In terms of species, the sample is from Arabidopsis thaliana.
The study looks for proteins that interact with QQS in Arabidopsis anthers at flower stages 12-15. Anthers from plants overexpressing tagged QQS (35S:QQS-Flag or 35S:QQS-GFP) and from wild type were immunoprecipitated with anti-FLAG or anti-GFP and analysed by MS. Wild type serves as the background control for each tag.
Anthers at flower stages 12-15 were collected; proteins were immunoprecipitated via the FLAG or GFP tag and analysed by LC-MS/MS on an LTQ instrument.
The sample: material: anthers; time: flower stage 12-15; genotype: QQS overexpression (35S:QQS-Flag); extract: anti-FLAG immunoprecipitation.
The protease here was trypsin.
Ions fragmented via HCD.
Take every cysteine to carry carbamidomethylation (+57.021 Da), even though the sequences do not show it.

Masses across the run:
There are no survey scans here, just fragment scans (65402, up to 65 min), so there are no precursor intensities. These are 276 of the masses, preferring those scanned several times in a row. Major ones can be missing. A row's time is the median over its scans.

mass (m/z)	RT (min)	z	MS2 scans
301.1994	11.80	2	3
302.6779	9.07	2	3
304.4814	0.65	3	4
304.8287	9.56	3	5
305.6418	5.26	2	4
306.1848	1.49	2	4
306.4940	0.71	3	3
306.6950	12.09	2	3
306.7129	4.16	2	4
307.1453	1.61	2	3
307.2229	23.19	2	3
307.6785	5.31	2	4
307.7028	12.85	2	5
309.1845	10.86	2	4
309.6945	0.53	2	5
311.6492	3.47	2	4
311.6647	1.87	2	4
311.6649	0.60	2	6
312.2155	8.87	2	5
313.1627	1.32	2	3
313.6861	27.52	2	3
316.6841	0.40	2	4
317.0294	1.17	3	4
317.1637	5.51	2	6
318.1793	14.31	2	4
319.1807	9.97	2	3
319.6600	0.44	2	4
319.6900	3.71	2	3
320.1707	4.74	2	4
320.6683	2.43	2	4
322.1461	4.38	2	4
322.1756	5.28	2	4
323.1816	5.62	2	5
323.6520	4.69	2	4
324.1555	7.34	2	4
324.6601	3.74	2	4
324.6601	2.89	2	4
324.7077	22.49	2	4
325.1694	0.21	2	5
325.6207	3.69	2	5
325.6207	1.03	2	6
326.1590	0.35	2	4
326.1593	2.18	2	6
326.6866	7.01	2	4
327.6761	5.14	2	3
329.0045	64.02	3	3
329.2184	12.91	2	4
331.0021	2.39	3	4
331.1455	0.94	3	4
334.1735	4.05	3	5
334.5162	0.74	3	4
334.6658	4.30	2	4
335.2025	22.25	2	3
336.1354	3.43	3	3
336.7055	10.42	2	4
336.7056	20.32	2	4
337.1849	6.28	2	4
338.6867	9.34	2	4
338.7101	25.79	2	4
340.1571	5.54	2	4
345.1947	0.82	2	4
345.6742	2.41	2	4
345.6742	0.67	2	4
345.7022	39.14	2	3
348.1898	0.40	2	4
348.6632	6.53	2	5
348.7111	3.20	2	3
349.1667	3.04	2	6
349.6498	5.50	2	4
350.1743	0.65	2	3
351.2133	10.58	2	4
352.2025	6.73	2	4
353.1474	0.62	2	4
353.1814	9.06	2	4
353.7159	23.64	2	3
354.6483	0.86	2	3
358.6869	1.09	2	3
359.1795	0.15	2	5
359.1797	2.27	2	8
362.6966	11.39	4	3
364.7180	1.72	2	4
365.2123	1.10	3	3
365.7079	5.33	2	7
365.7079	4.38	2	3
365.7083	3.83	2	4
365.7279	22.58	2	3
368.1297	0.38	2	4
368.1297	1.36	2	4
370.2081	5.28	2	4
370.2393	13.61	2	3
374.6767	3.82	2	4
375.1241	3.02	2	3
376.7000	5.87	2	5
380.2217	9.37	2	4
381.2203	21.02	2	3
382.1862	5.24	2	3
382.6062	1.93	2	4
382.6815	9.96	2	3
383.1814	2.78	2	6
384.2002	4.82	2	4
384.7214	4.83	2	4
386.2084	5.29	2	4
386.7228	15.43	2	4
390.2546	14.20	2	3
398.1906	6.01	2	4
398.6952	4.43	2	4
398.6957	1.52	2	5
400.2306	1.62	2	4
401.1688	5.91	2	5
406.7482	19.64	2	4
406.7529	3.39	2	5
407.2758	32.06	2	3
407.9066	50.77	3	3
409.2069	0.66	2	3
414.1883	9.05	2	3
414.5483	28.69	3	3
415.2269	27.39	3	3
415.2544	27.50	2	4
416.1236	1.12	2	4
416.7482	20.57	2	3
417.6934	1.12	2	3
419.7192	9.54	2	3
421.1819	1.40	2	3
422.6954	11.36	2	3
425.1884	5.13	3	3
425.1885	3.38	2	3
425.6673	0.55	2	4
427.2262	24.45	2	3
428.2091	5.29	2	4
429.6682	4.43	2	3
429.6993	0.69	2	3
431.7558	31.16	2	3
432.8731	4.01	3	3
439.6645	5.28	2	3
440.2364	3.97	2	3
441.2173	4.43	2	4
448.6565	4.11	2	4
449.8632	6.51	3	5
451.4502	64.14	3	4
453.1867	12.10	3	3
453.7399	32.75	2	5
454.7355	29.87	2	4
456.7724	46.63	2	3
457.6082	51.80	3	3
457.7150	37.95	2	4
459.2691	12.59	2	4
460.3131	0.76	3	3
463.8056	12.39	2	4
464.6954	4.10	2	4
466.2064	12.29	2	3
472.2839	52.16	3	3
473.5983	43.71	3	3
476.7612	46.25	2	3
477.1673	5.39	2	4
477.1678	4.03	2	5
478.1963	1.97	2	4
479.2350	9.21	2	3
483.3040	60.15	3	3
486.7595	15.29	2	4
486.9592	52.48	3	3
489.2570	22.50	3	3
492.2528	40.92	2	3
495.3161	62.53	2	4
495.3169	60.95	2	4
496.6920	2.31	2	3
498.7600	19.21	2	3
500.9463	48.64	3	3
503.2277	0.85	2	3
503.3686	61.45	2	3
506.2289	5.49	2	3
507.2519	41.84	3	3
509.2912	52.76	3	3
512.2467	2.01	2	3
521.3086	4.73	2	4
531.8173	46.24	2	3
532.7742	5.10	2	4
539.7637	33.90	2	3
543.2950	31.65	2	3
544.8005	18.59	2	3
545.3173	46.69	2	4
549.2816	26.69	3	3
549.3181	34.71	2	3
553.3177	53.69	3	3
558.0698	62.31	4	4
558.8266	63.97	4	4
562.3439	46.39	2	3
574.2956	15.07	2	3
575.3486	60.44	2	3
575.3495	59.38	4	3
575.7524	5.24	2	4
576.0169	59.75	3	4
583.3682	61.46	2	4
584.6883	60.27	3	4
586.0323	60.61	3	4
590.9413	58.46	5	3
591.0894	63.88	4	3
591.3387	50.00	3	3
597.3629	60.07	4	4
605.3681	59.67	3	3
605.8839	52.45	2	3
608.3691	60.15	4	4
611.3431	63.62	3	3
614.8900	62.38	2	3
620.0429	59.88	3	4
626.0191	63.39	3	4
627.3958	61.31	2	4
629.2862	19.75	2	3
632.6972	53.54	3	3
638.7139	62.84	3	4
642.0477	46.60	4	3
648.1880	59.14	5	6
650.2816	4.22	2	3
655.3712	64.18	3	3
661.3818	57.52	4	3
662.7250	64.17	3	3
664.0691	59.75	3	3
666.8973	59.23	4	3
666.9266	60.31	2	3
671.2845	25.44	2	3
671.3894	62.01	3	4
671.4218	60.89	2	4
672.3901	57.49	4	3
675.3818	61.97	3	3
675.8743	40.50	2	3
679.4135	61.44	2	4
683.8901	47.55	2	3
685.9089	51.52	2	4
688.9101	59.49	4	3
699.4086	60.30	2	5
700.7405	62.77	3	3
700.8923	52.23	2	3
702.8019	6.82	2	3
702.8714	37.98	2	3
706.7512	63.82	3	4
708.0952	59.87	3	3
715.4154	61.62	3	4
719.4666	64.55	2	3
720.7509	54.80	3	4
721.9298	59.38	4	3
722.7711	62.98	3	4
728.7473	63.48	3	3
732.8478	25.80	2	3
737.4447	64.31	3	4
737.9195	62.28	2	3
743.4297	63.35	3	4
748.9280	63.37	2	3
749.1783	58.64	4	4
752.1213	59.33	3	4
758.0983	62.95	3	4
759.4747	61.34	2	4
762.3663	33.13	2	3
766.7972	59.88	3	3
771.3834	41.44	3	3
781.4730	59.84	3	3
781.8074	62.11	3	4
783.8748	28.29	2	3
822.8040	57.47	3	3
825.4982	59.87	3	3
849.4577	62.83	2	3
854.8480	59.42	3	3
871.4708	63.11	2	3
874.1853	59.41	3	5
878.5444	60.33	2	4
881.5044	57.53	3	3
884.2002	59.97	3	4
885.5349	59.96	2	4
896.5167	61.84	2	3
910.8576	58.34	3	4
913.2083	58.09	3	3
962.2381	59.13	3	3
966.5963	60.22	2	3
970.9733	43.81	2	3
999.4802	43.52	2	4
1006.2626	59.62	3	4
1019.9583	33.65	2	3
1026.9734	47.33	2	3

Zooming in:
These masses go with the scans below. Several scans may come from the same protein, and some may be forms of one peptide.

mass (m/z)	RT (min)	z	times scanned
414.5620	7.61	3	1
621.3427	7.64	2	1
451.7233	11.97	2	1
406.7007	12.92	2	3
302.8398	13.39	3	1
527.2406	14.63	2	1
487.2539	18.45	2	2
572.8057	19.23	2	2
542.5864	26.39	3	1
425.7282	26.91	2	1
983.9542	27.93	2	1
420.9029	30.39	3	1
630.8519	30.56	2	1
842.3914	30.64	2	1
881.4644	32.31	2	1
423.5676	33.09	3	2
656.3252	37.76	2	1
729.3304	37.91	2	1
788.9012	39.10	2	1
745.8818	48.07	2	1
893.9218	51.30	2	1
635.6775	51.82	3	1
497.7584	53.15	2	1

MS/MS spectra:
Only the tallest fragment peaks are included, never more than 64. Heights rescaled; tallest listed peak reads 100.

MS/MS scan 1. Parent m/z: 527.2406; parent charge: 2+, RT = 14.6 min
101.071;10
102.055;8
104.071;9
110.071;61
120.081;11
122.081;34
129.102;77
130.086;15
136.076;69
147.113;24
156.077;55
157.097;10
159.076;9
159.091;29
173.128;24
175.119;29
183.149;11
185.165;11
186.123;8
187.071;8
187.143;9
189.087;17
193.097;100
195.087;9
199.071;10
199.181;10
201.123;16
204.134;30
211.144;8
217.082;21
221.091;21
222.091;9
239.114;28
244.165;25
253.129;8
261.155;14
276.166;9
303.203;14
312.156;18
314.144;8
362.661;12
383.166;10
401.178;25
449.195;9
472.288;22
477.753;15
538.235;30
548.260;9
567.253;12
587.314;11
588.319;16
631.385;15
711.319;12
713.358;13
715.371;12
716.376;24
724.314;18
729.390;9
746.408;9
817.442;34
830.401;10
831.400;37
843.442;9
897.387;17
ID: DTLWHSSAH
How sure: confident
Close rivals: none
Protein: Threonine--tRNA ligase, mitochondrial 1 (THRRS, O04630)
Annotated peaks: [(110.071, "Imm-H"), (156.077, "y1"), (159.091, "Imm-W"), (189.087, "a2"), (199.071, "b2-H2O"), (217.082, "b2"), (312.156, "b3-H2O"), (314.144, "y3"), (362.661, "y6^2"), (383.166, "y4-H2O"), (401.178, "y4"), (538.235, "y5"), (724.314, "y6")]

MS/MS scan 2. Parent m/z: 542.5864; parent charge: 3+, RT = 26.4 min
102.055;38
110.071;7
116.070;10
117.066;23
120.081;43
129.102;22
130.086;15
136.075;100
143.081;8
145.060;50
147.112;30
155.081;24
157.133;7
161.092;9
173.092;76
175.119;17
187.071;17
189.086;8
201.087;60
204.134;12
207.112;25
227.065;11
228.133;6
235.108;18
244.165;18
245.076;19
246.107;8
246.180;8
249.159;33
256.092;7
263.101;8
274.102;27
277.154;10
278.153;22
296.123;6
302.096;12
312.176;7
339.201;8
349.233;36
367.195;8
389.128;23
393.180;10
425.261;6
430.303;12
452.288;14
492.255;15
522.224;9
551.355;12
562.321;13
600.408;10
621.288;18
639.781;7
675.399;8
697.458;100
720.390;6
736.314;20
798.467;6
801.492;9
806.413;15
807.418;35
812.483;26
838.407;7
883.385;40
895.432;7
ID: YAIMCVQHDYTPK
How sure: probable
Close rivals: none
Protein: Protein CDI (CDI, Q9XIP8)
Annotated peaks: [(110.071, "Imm-H"), (129.102, "y1-H2O"), (130.086, "y1-NH3"), (136.075, "Imm-Y"), (147.112, "y1"), (207.112, "a2"), (235.108, "b2"), (244.165, "y2"), (639.781, "y10^2")]

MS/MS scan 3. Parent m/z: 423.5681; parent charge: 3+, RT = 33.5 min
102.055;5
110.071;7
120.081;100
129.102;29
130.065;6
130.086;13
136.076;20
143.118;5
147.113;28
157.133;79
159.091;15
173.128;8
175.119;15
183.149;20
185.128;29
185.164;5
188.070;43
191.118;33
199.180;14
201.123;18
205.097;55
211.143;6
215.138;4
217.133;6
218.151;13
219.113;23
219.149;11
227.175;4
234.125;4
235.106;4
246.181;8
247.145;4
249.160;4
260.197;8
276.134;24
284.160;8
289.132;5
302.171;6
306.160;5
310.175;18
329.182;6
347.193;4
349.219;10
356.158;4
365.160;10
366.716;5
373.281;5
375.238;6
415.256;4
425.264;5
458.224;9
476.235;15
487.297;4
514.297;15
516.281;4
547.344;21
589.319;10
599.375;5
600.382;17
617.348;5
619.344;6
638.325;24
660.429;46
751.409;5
ID: KYLQFLEEAK
How sure: probable
Close rivals: none
Protein: Threonine--tRNA ligase, mitochondrial 1 (THRRS, O04630)
Annotated peaks: [(102.055, "Imm-E"), (120.081, "Imm-F"), (129.102, "y1-H2O"), (130.086, "y1-NH3"), (136.076, "Imm-Y"), (147.113, "y1"), (201.123, "y2-NH3"), (218.151, "y2"), (329.182, "y3-H2O"), (347.193, "y3"), (458.224, "y4-H2O"), (476.235, "y4"), (516.281, "b4-NH3"), (589.319, "y5")]

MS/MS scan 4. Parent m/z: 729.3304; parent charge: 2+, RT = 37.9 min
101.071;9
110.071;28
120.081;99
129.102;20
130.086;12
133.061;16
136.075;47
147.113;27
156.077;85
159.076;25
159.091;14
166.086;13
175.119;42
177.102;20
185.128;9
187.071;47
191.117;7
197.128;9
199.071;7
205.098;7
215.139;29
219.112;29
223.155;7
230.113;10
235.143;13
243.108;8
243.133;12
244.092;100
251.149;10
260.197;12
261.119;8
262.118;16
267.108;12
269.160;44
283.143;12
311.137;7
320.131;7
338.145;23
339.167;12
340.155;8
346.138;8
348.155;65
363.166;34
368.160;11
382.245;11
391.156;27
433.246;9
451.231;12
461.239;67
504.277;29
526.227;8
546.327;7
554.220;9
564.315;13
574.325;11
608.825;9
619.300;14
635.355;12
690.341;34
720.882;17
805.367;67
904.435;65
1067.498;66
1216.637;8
ID: DAGFYVDADLTDR
How sure: confident
Close rivals: none
Protein: Threonine--tRNA ligase, mitochondrial 1 (THRRS, O04630)
Annotated peaks: [(120.081, "Imm-F"), (136.075, "Imm-Y"), (159.076, "a2"), (175.119, "y1"), (177.102, "internal GF-CO"), (187.071, "b2"), (197.128, "internal LT-H2O"), (205.098, "internal GF"), (215.139, "internal LT"), (244.092, "b3"), (283.143, "internal FY-CO"), (311.137, "internal FY"), (363.166, "a4"), (368.160, "internal GFY"), (391.156, "b4"), (504.277, "y4"), (526.227, "a5"), (554.220, "b5"), (619.300, "y5"), (690.341, "y6"), (805.367, "y7"), (904.435, "y8"), (1067.498, "y9")]

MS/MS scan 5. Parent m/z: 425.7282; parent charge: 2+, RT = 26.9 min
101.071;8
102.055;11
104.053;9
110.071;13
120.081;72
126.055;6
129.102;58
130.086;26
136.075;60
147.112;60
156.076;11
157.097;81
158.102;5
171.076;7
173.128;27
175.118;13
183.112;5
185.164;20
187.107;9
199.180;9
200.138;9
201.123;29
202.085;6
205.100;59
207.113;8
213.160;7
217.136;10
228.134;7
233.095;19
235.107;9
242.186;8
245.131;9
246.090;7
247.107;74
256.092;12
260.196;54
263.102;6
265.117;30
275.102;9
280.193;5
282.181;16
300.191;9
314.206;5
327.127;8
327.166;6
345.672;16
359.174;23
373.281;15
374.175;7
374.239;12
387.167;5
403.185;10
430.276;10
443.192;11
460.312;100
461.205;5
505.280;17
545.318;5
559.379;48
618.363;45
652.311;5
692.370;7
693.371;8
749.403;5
ID: TMLMNLK
How sure: confident
Close rivals: none
Protein: Glycerol kinase (GLPK, Q9M8L4)
Annotated peaks: [(104.053, "Imm-M"), (129.102, "y1-H2O"), (130.086, "y1-NH3"), (147.112, "y1"), (205.100, "a2"), (233.095, "b2"), (242.186, "y2-H2O"), (260.196, "y2"), (359.174, "internal LMN"), (374.239, "y3"), (505.280, "y4"), (618.363, "y5"), (749.403, "y6")]

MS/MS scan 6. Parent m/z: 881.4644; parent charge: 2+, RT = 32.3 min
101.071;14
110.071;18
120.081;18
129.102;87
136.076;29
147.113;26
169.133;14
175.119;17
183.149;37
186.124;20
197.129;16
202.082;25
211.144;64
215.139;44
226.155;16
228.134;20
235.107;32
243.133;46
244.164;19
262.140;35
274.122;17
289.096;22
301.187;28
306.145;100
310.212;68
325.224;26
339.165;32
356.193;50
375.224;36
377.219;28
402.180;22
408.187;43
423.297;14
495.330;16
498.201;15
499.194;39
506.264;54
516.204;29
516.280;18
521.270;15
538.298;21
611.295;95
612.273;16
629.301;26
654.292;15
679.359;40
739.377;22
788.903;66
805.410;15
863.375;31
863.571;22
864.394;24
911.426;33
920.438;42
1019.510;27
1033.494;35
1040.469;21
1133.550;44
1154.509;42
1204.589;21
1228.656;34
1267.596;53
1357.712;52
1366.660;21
ID: GKPLVLNEGDGAFYGPK
How sure: confident
Close rivals: none
Protein: Threonine--tRNA ligase, mitochondrial 1 (THRRS, O04630)
Annotated peaks: [(120.081, "Imm-F"), (129.102, "y1-H2O"), (136.076, "Imm-Y"), (147.113, "y1"), (186.124, "b2"), (226.155, "y2-H2O"), (244.164, "y2"), (301.187, "y3"), (495.330, "b5"), (739.377, "y7"), (788.903, "y15^2"), (911.426, "y9"), (1040.469, "y10"), (1154.509, "y11"), (1267.596, "y12"), (1366.660, "y13")]

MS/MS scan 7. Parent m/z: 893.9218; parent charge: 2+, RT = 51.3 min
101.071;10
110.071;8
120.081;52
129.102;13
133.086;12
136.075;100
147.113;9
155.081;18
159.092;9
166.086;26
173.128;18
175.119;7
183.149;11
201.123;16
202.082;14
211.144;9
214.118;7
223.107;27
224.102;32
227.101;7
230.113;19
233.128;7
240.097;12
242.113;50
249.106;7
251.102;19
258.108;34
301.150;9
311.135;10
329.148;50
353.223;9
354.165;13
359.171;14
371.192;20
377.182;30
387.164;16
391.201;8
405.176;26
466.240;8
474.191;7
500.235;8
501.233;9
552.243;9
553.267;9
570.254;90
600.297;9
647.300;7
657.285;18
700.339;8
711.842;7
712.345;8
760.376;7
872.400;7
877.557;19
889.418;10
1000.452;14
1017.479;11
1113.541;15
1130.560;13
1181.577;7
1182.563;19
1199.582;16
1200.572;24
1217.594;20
ID: QELFFSHQLSPGSYF
How sure: confident
Close rivals: none
Protein: Threonine--tRNA ligase, mitochondrial 1 (THRRS, O04630)
Annotated peaks: [(101.071, "a1"), (110.071, "Imm-H"), (120.081, "Imm-F"), (136.075, "Imm-Y"), (155.081, "internal PG"), (166.086, "y1"), (173.128, "internal LS-CO"), (201.123, "internal LS"), (223.107, "internal SY-CO"), (224.102, "internal SPG-H2O"), (230.113, "a2"), (240.097, "b2-H2O"), (242.113, "internal SPG"), (251.102, "internal SY"), (258.108, "b2"), (329.148, "y2"), (354.165, "b3-NH3"), (371.192, "b3"), (405.176, "internal PGSY"), (466.240, "internal SHQL"), (500.235, "b8-H2O^2"), (501.233, "b4-NH3"), (552.243, "y5-H2O"), (570.254, "y5"), (600.297, "b10-H2O^2"), (657.285, "y6"), (889.418, "b7"), (1000.452, "b8-NH3"), (1017.479, "b8"), (1113.541, "b9-NH3"), (1130.560, "b9"), (1199.582, "b10-H2O"), (1200.572, "b10-NH3"), (1217.594, "b10")]

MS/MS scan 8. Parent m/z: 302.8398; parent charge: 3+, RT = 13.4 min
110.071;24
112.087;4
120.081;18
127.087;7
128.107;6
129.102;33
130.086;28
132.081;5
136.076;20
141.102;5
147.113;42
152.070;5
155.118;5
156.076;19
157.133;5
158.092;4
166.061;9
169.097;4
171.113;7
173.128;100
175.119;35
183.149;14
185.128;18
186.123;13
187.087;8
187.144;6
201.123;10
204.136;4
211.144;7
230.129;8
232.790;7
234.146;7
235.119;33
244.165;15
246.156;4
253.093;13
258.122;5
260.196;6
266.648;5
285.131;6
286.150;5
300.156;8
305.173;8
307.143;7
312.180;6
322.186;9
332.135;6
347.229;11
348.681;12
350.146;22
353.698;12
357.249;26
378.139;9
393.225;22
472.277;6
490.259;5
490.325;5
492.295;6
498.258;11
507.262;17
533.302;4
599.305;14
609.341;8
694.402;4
ID: SLPHDPIK
How sure: confident
Close rivals: none
Protein: Threonine--tRNA ligase, mitochondrial 1 (THRRS, O04630)
Annotated peaks: [(110.071, "Imm-H"), (129.102, "y1-H2O"), (130.086, "y1-NH3"), (147.113, "y1"), (173.128, "a2"), (201.123, "b2"), (260.196, "y2"), (305.173, "y5^2"), (350.146, "internal PHD"), (353.698, "y6^2"), (357.249, "y3"), (472.277, "y4"), (609.341, "y5")]

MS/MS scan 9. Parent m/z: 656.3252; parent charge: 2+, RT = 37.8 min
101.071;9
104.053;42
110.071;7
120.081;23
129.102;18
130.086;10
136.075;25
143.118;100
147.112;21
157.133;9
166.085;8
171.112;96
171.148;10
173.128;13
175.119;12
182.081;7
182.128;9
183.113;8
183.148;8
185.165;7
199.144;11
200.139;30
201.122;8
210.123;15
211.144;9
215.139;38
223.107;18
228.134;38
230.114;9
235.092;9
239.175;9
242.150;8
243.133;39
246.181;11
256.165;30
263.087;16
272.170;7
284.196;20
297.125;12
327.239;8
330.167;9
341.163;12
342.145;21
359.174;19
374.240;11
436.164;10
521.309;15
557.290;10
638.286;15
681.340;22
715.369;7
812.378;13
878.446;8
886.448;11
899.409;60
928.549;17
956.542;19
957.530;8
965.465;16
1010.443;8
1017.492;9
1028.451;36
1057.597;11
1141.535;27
ID: AVLESMCFQVK
How sure: confident
Close rivals: none
Protein: Glycerol kinase (GLPK, Q9M8L4)
Annotated peaks: [(101.071, "Imm-Q"), (104.053, "Imm-M"), (120.081, "Imm-F"), (129.102, "y1-H2O"), (130.086, "y1-NH3"), (143.118, "a2"), (147.112, "y1"), (171.112, "b2"), (200.139, "internal QV-CO"), (215.139, "internal LE-CO"), (228.134, "internal QV"), (243.133, "internal LE"), (246.181, "y2"), (284.196, "b3"), (330.167, "internal LES"), (374.240, "y3"), (436.164, "internal CFQ"), (521.309, "y4"), (681.340, "y5"), (812.378, "y6"), (899.409, "y7"), (1010.443, "y8-H2O"), (1028.451, "y8"), (1141.535, "y9")]

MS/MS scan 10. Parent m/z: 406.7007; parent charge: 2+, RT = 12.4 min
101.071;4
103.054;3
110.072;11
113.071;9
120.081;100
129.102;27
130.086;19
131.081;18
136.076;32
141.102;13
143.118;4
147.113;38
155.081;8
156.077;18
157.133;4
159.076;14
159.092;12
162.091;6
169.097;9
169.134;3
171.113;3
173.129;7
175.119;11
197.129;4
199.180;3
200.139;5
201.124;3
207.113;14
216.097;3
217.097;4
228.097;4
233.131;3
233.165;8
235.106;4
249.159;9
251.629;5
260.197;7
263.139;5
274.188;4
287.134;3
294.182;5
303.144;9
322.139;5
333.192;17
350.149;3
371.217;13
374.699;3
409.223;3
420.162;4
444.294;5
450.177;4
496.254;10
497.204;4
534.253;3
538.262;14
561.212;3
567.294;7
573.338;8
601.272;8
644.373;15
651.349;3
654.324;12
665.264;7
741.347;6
ID: ASSAYWK
How sure: confident
Close rivals: none
Protein: Threonine--tRNA ligase, mitochondrial 1 (THRRS, O04630)
Annotated peaks: [(129.102, "y1-H2O"), (130.086, "y1-NH3"), (131.081, "a2"), (136.076, "Imm-Y"), (147.113, "y1"), (159.076, "b2"), (159.092, "Imm-W"), (228.097, "b3-H2O"), (322.139, "internal SAY"), (333.192, "y2"), (496.254, "y3"), (567.294, "y4"), (654.324, "y5")]

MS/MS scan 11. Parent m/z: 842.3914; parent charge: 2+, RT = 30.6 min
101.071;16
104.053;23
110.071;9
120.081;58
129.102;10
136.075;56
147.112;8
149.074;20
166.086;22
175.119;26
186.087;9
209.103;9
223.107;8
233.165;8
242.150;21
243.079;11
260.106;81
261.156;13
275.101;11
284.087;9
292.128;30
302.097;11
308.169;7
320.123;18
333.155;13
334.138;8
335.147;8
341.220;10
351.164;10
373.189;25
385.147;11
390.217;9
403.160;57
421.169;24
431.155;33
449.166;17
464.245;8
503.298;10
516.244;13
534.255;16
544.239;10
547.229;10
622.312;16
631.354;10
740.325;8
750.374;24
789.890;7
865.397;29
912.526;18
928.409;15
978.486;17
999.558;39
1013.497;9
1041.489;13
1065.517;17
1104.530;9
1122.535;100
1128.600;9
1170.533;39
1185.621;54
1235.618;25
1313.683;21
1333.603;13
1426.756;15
ID: EN(deam)GFIGSIDQGTTSTR
How sure: confident
Close rivals: none
Protein: Glycerol kinase (GLPK, Q9M8L4)
Annotated peaks: [(101.071, "Imm-Q"), (120.081, "Imm-F"), (175.119, "y1"), (284.087, "b3-H2O"), (302.097, "b3"), (320.123, "internal N(deam)GF"), (421.169, "a4"), (431.155, "b4-H2O"), (449.166, "b4"), (464.245, "y4"), (544.239, "b5-H2O"), (622.312, "y6"), (750.374, "y7"), (865.397, "y8"), (978.486, "y9"), (1065.517, "y10"), (1104.530, "y11-H2O"), (1122.535, "y11"), (1235.618, "y12")]

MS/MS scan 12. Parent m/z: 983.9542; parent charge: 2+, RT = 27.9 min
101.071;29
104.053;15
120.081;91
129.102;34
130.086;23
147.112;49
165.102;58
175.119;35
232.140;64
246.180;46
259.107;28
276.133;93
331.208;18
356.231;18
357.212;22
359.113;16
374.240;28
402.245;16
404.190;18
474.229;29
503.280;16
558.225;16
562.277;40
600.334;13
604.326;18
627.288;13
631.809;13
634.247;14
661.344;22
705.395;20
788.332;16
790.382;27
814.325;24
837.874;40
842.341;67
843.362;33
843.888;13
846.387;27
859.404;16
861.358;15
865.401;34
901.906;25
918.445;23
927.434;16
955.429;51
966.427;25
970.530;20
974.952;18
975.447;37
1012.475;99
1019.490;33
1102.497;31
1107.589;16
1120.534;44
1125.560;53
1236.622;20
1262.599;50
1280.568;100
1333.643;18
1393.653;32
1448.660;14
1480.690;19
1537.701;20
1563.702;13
ID: FQQDDAHIFCTTEQVK
How sure: confident
Close rivals: none
Protein: Threonine--tRNA ligase, mitochondrial 1 (THRRS, O04630)
Annotated peaks: [(101.071, "Imm-Q"), (120.081, "Imm-F"), (129.102, "y1-H2O"), (130.086, "y1-NH3"), (147.112, "y1"), (246.180, "y2"), (259.107, "b2-NH3"), (276.133, "b2"), (357.212, "y3-NH3"), (374.240, "y3"), (404.190, "b3"), (503.280, "y4"), (604.326, "y5"), (631.809, "y10^2"), (634.247, "b5"), (788.332, "b13-H2O^2"), (837.874, "y14-NH3^2"), (842.341, "b7"), (846.387, "y14^2"), (861.358, "b14^2"), (865.401, "y7"), (901.906, "b15-H2O^2"), (927.434, "a8"), (955.429, "b8"), (974.952, "precursor-H2O^2"), (975.447, "precursor-NH3^2"), (1012.475, "y8"), (1102.497, "b9"), (1125.560, "y9"), (1262.599, "y10"), (1333.643, "y11"), (1448.660, "y12"), (1563.702, "y13")]

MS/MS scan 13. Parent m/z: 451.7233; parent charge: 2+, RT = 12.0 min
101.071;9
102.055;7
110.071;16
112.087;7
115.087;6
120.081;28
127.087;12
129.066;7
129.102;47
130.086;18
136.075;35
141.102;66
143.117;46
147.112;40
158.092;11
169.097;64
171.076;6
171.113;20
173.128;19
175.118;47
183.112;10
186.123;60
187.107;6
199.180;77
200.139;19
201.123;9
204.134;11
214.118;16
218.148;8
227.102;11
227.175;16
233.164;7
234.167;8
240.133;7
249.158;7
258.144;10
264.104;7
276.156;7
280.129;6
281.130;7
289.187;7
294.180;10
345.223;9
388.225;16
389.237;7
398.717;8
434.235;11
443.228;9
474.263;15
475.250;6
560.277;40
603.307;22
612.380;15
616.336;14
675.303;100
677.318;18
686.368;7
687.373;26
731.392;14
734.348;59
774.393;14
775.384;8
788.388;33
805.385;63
ID: PAMEEGIR
How sure: confident
Close rivals: none
Protein: Glycerol kinase (GLPK, Q9M8L4)
Annotated peaks: [(102.055, "Imm-E"), (112.087, "Imm-R-NH3"), (141.102, "a2"), (158.092, "y1-NH3"), (169.097, "b2"), (175.118, "y1"), (345.223, "y3"), (474.263, "y4"), (603.307, "y5"), (734.348, "y6"), (805.385, "y7")]

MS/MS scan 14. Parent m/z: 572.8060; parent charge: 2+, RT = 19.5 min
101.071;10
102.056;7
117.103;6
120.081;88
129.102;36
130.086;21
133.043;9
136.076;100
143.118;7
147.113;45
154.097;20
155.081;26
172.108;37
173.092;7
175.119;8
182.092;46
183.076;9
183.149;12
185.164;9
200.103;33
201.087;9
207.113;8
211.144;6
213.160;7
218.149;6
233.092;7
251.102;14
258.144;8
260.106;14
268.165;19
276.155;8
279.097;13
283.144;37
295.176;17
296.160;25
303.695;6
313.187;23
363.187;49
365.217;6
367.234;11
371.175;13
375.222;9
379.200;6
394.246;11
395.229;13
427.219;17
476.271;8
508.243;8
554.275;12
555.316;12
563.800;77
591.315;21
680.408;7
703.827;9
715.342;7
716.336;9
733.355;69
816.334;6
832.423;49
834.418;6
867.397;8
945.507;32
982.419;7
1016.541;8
ID: QAIVCPISEK
How sure: confident
Close rivals: none
Protein: Threonine--tRNA ligase, mitochondrial 1 (THRRS, O04630)
Annotated peaks: [(101.071, "a1"), (102.056, "Imm-E"), (129.102, "y1-H2O"), (130.086, "y1-NH3"), (133.043, "Imm-C(cam)"), (147.113, "y1"), (172.108, "a2"), (182.092, "b2-H2O"), (183.076, "b2-NH3"), (183.149, "internal PI-CO"), (185.164, "internal IV-CO"), (200.103, "b2"), (211.144, "internal PI"), (213.160, "internal IV"), (258.144, "y2-H2O"), (260.106, "internal VC"), (276.155, "y2"), (295.176, "b3-H2O"), (296.160, "b3-NH3"), (313.187, "b3"), (363.187, "y3"), (371.175, "internal CPI"), (394.246, "b4-H2O"), (395.229, "b4-NH3"), (427.219, "internal PISE"), (476.271, "y4"), (554.275, "b5-H2O"), (555.316, "y5-H2O"), (563.800, "precursor-H2O^2"), (715.342, "y6-H2O"), (733.355, "y6"), (832.423, "y7"), (945.507, "y8"), (1016.541, "y9")]
Further peaks fit a co-eluting peptide: YDEMVETMK (2+), giving b2 279.097, y3 379.200, y4 508.243, y7 867.397, y8 982.419

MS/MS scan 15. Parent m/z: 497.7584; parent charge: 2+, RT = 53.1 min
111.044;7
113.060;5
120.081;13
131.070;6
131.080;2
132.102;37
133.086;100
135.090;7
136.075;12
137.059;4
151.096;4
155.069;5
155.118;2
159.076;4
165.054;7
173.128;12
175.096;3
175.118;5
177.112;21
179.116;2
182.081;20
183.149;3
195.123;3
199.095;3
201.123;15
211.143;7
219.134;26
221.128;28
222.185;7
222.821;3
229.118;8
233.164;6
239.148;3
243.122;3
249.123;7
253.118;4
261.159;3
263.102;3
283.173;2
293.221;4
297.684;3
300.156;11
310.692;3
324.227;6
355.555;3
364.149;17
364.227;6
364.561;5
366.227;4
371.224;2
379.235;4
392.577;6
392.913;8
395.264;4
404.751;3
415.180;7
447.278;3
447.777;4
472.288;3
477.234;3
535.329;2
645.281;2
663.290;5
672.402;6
ID: TFDLADLSI
How sure: confident
Close rivals: none
Protein: Glycerol kinase (GLPK, Q9M8L4)
Annotated peaks: [(120.081, "Imm-F"), (132.102, "y1"), (201.123, "y2-H2O"), (219.134, "y2"), (221.128, "a2"), (249.123, "b2"), (300.156, "internal DLA"), (364.149, "b3"), (415.180, "internal DLAD"), (477.234, "b4"), (645.281, "b6-H2O")]

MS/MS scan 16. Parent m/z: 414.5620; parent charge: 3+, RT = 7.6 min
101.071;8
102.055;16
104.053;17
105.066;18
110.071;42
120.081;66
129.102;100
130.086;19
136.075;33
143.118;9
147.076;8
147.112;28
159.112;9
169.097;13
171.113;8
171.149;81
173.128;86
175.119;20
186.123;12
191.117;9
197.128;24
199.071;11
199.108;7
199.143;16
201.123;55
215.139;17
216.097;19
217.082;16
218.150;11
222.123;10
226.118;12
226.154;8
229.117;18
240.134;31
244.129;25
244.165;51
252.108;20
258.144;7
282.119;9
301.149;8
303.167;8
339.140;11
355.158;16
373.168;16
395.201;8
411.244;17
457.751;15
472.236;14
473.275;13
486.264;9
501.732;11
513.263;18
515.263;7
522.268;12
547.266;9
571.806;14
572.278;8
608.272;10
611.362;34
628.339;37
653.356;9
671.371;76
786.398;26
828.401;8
ID: VVEKDPTTQPK
How sure: confident
Close rivals: none
Protein: Protein CDI (CDI, Q9XIP8)
Annotated peaks: [(101.071, "Imm-Q"), (102.055, "Imm-E"), (129.102, "y1-H2O"), (130.086, "y1-NH3"), (147.112, "y1"), (171.149, "a2"), (199.143, "b2"), (226.154, "y2-H2O"), (244.165, "y2"), (355.158, "internal EKD-H2O"), (373.168, "internal EKD"), (457.751, "y8^2"), (472.236, "internal VEKD"), (473.275, "y4"), (513.263, "y9-H2O^2"), (522.268, "y9^2"), (571.806, "y10^2"), (653.356, "y6-H2O"), (671.371, "y6"), (786.398, "y7")]

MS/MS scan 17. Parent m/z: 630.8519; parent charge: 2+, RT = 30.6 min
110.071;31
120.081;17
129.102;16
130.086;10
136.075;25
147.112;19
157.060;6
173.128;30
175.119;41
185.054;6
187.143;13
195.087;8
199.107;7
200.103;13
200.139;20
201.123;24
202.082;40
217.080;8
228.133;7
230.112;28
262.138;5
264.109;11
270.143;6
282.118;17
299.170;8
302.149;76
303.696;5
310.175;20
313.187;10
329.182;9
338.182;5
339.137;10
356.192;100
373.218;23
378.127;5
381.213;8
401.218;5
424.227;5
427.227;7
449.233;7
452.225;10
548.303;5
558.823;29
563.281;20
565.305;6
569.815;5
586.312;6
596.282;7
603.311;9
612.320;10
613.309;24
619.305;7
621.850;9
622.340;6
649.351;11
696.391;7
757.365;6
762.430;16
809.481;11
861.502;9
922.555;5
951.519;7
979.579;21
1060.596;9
ID: SGHGLLTTLAYK
How sure: confident
Close rivals: none
Protein: Glycerol kinase (GLPK, Q9M8L4)
Annotated peaks: [(110.071, "Imm-H"), (129.102, "y1-H2O"), (130.086, "y1-NH3"), (136.075, "Imm-Y"), (147.112, "y1"), (264.109, "b3-H2O"), (282.118, "b3"), (310.175, "y2"), (339.137, "b4"), (381.213, "y3"), (424.227, "a5"), (452.225, "b5"), (558.823, "y10^2"), (565.305, "b6"), (621.850, "precursor-H2O^2"), (622.340, "precursor-NH3^2"), (696.391, "y6"), (809.481, "y7"), (922.555, "y8"), (951.519, "b10"), (979.579, "y9")]

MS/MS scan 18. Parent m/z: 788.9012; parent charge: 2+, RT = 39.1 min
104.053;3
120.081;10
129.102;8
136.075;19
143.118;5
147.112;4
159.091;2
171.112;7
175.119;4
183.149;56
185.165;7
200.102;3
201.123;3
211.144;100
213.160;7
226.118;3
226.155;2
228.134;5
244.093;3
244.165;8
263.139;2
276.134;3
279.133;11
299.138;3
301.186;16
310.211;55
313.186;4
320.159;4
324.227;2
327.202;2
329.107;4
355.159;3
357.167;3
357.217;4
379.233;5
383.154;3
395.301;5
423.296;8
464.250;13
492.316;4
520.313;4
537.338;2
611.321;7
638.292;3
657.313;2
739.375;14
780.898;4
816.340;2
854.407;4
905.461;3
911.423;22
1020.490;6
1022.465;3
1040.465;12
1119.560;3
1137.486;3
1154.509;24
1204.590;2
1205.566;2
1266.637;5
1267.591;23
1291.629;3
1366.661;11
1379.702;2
Compared with scan 6, the neutral mass is about 185.13 Da lighter. Recurring here: that scan's y2, y3, y7, y9, y10, y11, y12 and y13. Moved by the same mass: that scan's b5 to 310.211 (b3 here).
ID: PLVLNEGDGAFYGPK
How sure: confident
Close rivals: none
Protein: Threonine--tRNA ligase, mitochondrial 1 (THRRS, O04630)
Annotated peaks: [(120.081, "Imm-F"), (129.102, "y1-H2O"), (136.075, "Imm-Y"), (147.112, "y1"), (183.149, "a2"), (185.165, "internal LV-CO"), (211.144, "b2"), (213.160, "internal LV"), (226.155, "y2-H2O"), (228.134, "internal LN"), (244.093, "internal NE"), (244.165, "y2"), (276.134, "internal GAF"), (301.186, "y3"), (310.211, "b3"), (327.202, "internal VLN"), (395.301, "a4"), (423.296, "b4"), (464.250, "y4"), (520.313, "b5-NH3"), (537.338, "b5"), (611.321, "y5"), (739.375, "y7"), (854.407, "y8"), (911.423, "y9"), (1040.465, "y10"), (1137.486, "y11-NH3"), (1154.509, "y11"), (1267.591, "y12"), (1366.661, "y13")]

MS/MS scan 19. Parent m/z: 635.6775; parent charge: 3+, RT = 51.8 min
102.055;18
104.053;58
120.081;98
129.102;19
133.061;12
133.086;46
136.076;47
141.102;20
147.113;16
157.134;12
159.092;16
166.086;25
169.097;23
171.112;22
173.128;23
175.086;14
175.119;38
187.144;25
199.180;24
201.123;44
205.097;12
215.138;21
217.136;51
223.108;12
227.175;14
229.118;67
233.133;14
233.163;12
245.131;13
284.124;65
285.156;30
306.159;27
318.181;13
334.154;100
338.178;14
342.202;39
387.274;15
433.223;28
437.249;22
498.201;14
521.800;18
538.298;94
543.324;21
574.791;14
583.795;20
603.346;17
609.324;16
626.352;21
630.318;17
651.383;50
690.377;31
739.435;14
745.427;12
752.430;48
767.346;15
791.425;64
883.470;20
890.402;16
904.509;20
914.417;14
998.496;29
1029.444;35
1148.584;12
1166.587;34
ID: VELINGLPADMTITVYR
How sure: confident
Close rivals: none
Protein: Threonine--tRNA ligase, mitochondrial 1 (THRRS, O04630)
Annotated peaks: [(102.055, "Imm-E"), (104.053, "Imm-M"), (136.076, "Imm-Y"), (175.119, "y1"), (201.123, "a2"), (229.118, "b2"), (284.124, "internal PAD"), (285.156, "internal ING"), (338.178, "y2"), (342.202, "b3"), (437.249, "y3"), (538.298, "y4"), (574.791, "y10-H2O^2"), (583.795, "y10^2"), (609.324, "b6-NH3"), (626.352, "b6"), (651.383, "y5"), (739.435, "b7"), (752.430, "y6"), (883.470, "y7"), (998.496, "y8"), (1148.584, "y10-H2O"), (1166.587, "y10")]

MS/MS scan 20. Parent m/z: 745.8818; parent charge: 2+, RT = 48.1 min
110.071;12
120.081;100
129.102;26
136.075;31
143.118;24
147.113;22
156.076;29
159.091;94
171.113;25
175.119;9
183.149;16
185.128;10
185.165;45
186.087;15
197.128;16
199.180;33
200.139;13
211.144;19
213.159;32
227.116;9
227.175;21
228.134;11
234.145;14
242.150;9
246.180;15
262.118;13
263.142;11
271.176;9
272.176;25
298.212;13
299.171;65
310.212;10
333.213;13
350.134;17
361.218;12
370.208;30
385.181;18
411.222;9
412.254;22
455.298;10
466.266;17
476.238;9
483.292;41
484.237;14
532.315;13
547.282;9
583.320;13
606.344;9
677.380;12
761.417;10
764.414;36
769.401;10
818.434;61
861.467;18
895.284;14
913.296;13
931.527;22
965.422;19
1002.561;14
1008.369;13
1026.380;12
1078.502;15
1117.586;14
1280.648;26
ID: LLWLM(ox)ENVDDVK
How sure: confident
Close rivals: none
Protein: Glycerol kinase (GLPK, Q9M8L4)
Annotated peaks: [(129.102, "y1-H2O"), (147.113, "y1"), (159.091, "Imm-W"), (199.180, "a2"), (227.175, "b2"), (246.180, "y2"), (476.238, "y4"), (965.422, "y8"), (1078.502, "y9"), (1280.648, "b11-CH4SO")]

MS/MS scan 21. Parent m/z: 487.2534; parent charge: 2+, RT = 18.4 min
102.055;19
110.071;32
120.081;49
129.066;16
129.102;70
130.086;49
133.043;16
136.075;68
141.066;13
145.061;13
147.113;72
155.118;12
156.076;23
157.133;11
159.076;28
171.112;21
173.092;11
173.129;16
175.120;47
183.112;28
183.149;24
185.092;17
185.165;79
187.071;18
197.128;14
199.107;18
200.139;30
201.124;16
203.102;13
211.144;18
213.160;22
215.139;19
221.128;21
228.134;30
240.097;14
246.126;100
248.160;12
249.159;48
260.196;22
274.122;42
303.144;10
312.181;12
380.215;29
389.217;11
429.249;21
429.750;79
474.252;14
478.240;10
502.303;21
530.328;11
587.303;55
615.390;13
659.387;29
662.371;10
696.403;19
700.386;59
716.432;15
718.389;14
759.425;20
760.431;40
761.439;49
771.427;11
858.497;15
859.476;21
ID: CLIFQHR
How sure: probable
Close rivals: none
Protein: Threonine--tRNA ligase, mitochondrial 1 (THRRS, O04630)
Annotated peaks: [(110.071, "Imm-H"), (120.081, "Imm-F"), (133.043, "a1"), (175.120, "y1"), (246.126, "a2"), (274.122, "b2"), (312.181, "y2"), (389.217, "internal IFQ"), (502.303, "internal LIFQ"), (587.303, "y4"), (700.386, "y5")]

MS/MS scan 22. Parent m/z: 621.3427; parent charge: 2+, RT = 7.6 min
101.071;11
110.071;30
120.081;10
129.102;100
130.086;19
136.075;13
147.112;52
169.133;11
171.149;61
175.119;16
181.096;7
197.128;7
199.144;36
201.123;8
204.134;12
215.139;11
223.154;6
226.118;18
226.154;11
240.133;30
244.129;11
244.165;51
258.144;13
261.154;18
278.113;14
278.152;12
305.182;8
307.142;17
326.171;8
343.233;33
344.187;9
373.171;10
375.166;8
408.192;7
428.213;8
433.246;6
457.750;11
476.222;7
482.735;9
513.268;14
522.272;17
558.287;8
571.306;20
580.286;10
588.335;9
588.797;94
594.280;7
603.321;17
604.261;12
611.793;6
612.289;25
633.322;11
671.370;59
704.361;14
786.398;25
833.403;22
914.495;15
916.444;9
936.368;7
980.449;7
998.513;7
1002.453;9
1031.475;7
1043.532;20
Same neutral mass as scan 16, at another charge and at about the same time. Recurring here: scan 16's b2, y1, y2, y6, y7, y8^2 and y9^2.
ID: VVEKDPTTQPK
How sure: confident
Close rivals: none
Protein: Protein CDI (CDI, Q9XIP8)
Annotated peaks: [(101.071, "Imm-Q"), (129.102, "y1-H2O"), (130.086, "y1-NH3"), (147.112, "y1"), (171.149, "a2"), (199.144, "b2"), (226.154, "y2-H2O"), (244.165, "y2"), (326.171, "b6-NH3^2"), (373.171, "internal EKD"), (428.213, "internal PTTQ"), (457.750, "y8^2"), (513.268, "y9-H2O^2"), (522.272, "y9^2"), (571.306, "b5"), (671.370, "y6"), (786.398, "y7"), (914.495, "y8"), (998.513, "b9"), (1043.532, "y9")]

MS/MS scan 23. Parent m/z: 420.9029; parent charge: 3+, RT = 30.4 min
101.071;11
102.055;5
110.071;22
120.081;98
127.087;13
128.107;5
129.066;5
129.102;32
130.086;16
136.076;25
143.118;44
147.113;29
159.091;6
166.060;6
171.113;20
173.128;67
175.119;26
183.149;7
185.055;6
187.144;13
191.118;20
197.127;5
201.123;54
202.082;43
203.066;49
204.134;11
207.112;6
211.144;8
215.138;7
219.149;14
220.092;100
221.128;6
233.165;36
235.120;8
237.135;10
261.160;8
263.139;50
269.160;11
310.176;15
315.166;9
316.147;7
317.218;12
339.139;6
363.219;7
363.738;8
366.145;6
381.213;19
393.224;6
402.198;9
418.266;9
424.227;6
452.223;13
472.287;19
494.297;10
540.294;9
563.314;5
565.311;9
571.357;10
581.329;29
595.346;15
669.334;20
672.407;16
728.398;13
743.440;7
Same neutral mass as scan 17, in a different charge state and at about the same time. The peaks in common include that scan's b4, b5, b6, y1, y2 and y3.
ID: SGHGLLTTLAYK
How sure: confident
Close rivals: none
Protein: Glycerol kinase (GLPK, Q9M8L4)
Annotated peaks: [(110.071, "Imm-H"), (129.102, "y1-H2O"), (130.086, "y1-NH3"), (136.076, "Imm-Y"), (147.113, "y1"), (310.176, "y2"), (339.139, "b4"), (381.213, "y3"), (424.227, "a5"), (452.223, "b5"), (494.297, "y4"), (565.311, "b6"), (595.346, "y5")]

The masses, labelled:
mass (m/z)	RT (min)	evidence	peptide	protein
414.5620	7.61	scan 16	VVEKDPTTQPK	CDI
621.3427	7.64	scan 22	VVEKDPTTQPK	CDI
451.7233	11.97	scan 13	PAMEEGIR	GLPK
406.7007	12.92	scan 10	ASSAYWK	THRRS
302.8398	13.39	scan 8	SLPHDPIK	THRRS
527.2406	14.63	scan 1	DTLWHSSAH	THRRS
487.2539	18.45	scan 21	CLIFQHR	THRRS
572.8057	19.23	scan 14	QAIVCPISEK	THRRS
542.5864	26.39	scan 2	YAIMCVQHDYTPK	CDI
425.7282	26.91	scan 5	TMLMNLK	GLPK
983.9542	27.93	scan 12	FQQDDAHIFCTTEQVK	THRRS
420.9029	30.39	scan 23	SGHGLLTTLAYK	GLPK
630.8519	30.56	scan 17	SGHGLLTTLAYK	GLPK
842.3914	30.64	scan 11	EN(deam)GFIGSIDQGTTSTR	GLPK
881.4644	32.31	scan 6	GKPLVLNEGDGAFYGPK	THRRS
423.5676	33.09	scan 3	KYLQFLEEAK	THRRS
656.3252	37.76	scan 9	AVLESMCFQVK	GLPK
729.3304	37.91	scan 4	DAGFYVDADLTDR	THRRS
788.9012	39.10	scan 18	PLVLNEGDGAFYGPK	THRRS
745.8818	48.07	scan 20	LLWLM(ox)ENVDDVK	GLPK
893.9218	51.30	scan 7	QELFFSHQLSPGSYF	THRRS
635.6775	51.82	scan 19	VELINGLPADMTITVYR	THRRS
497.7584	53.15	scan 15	TFDLADLSI	GLPK

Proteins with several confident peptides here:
- Scans 1, 3, 4, 6, 7, 8, 10, 12, 14, 18, 19 and 21: 12 peptides of Threonine--tRNA ligase, mitochondrial 1 (THRRS, O04630). These scans cover residues 69-76, 143-151, 231-247, 274-280, 304-313, 324-338, 411-417, 452-467, 521-537, 614-623 and 637-649 of its 709 residues.
- Scans 2, 16 and 22: 2 peptides of Protein CDI (CDI, Q9XIP8). These scans cover residues 121-133 and 207-217 of its 259 residues.
- Scans 5, 9, 11, 13, 15, 17, 20 and 23: 7 peptides of Glycerol kinase (GLPK, Q9M8L4). These scans cover residues 4-19, 149-160, 200-206, 291-302, 390-400, 493-500 and 514-522 of its 522 residues.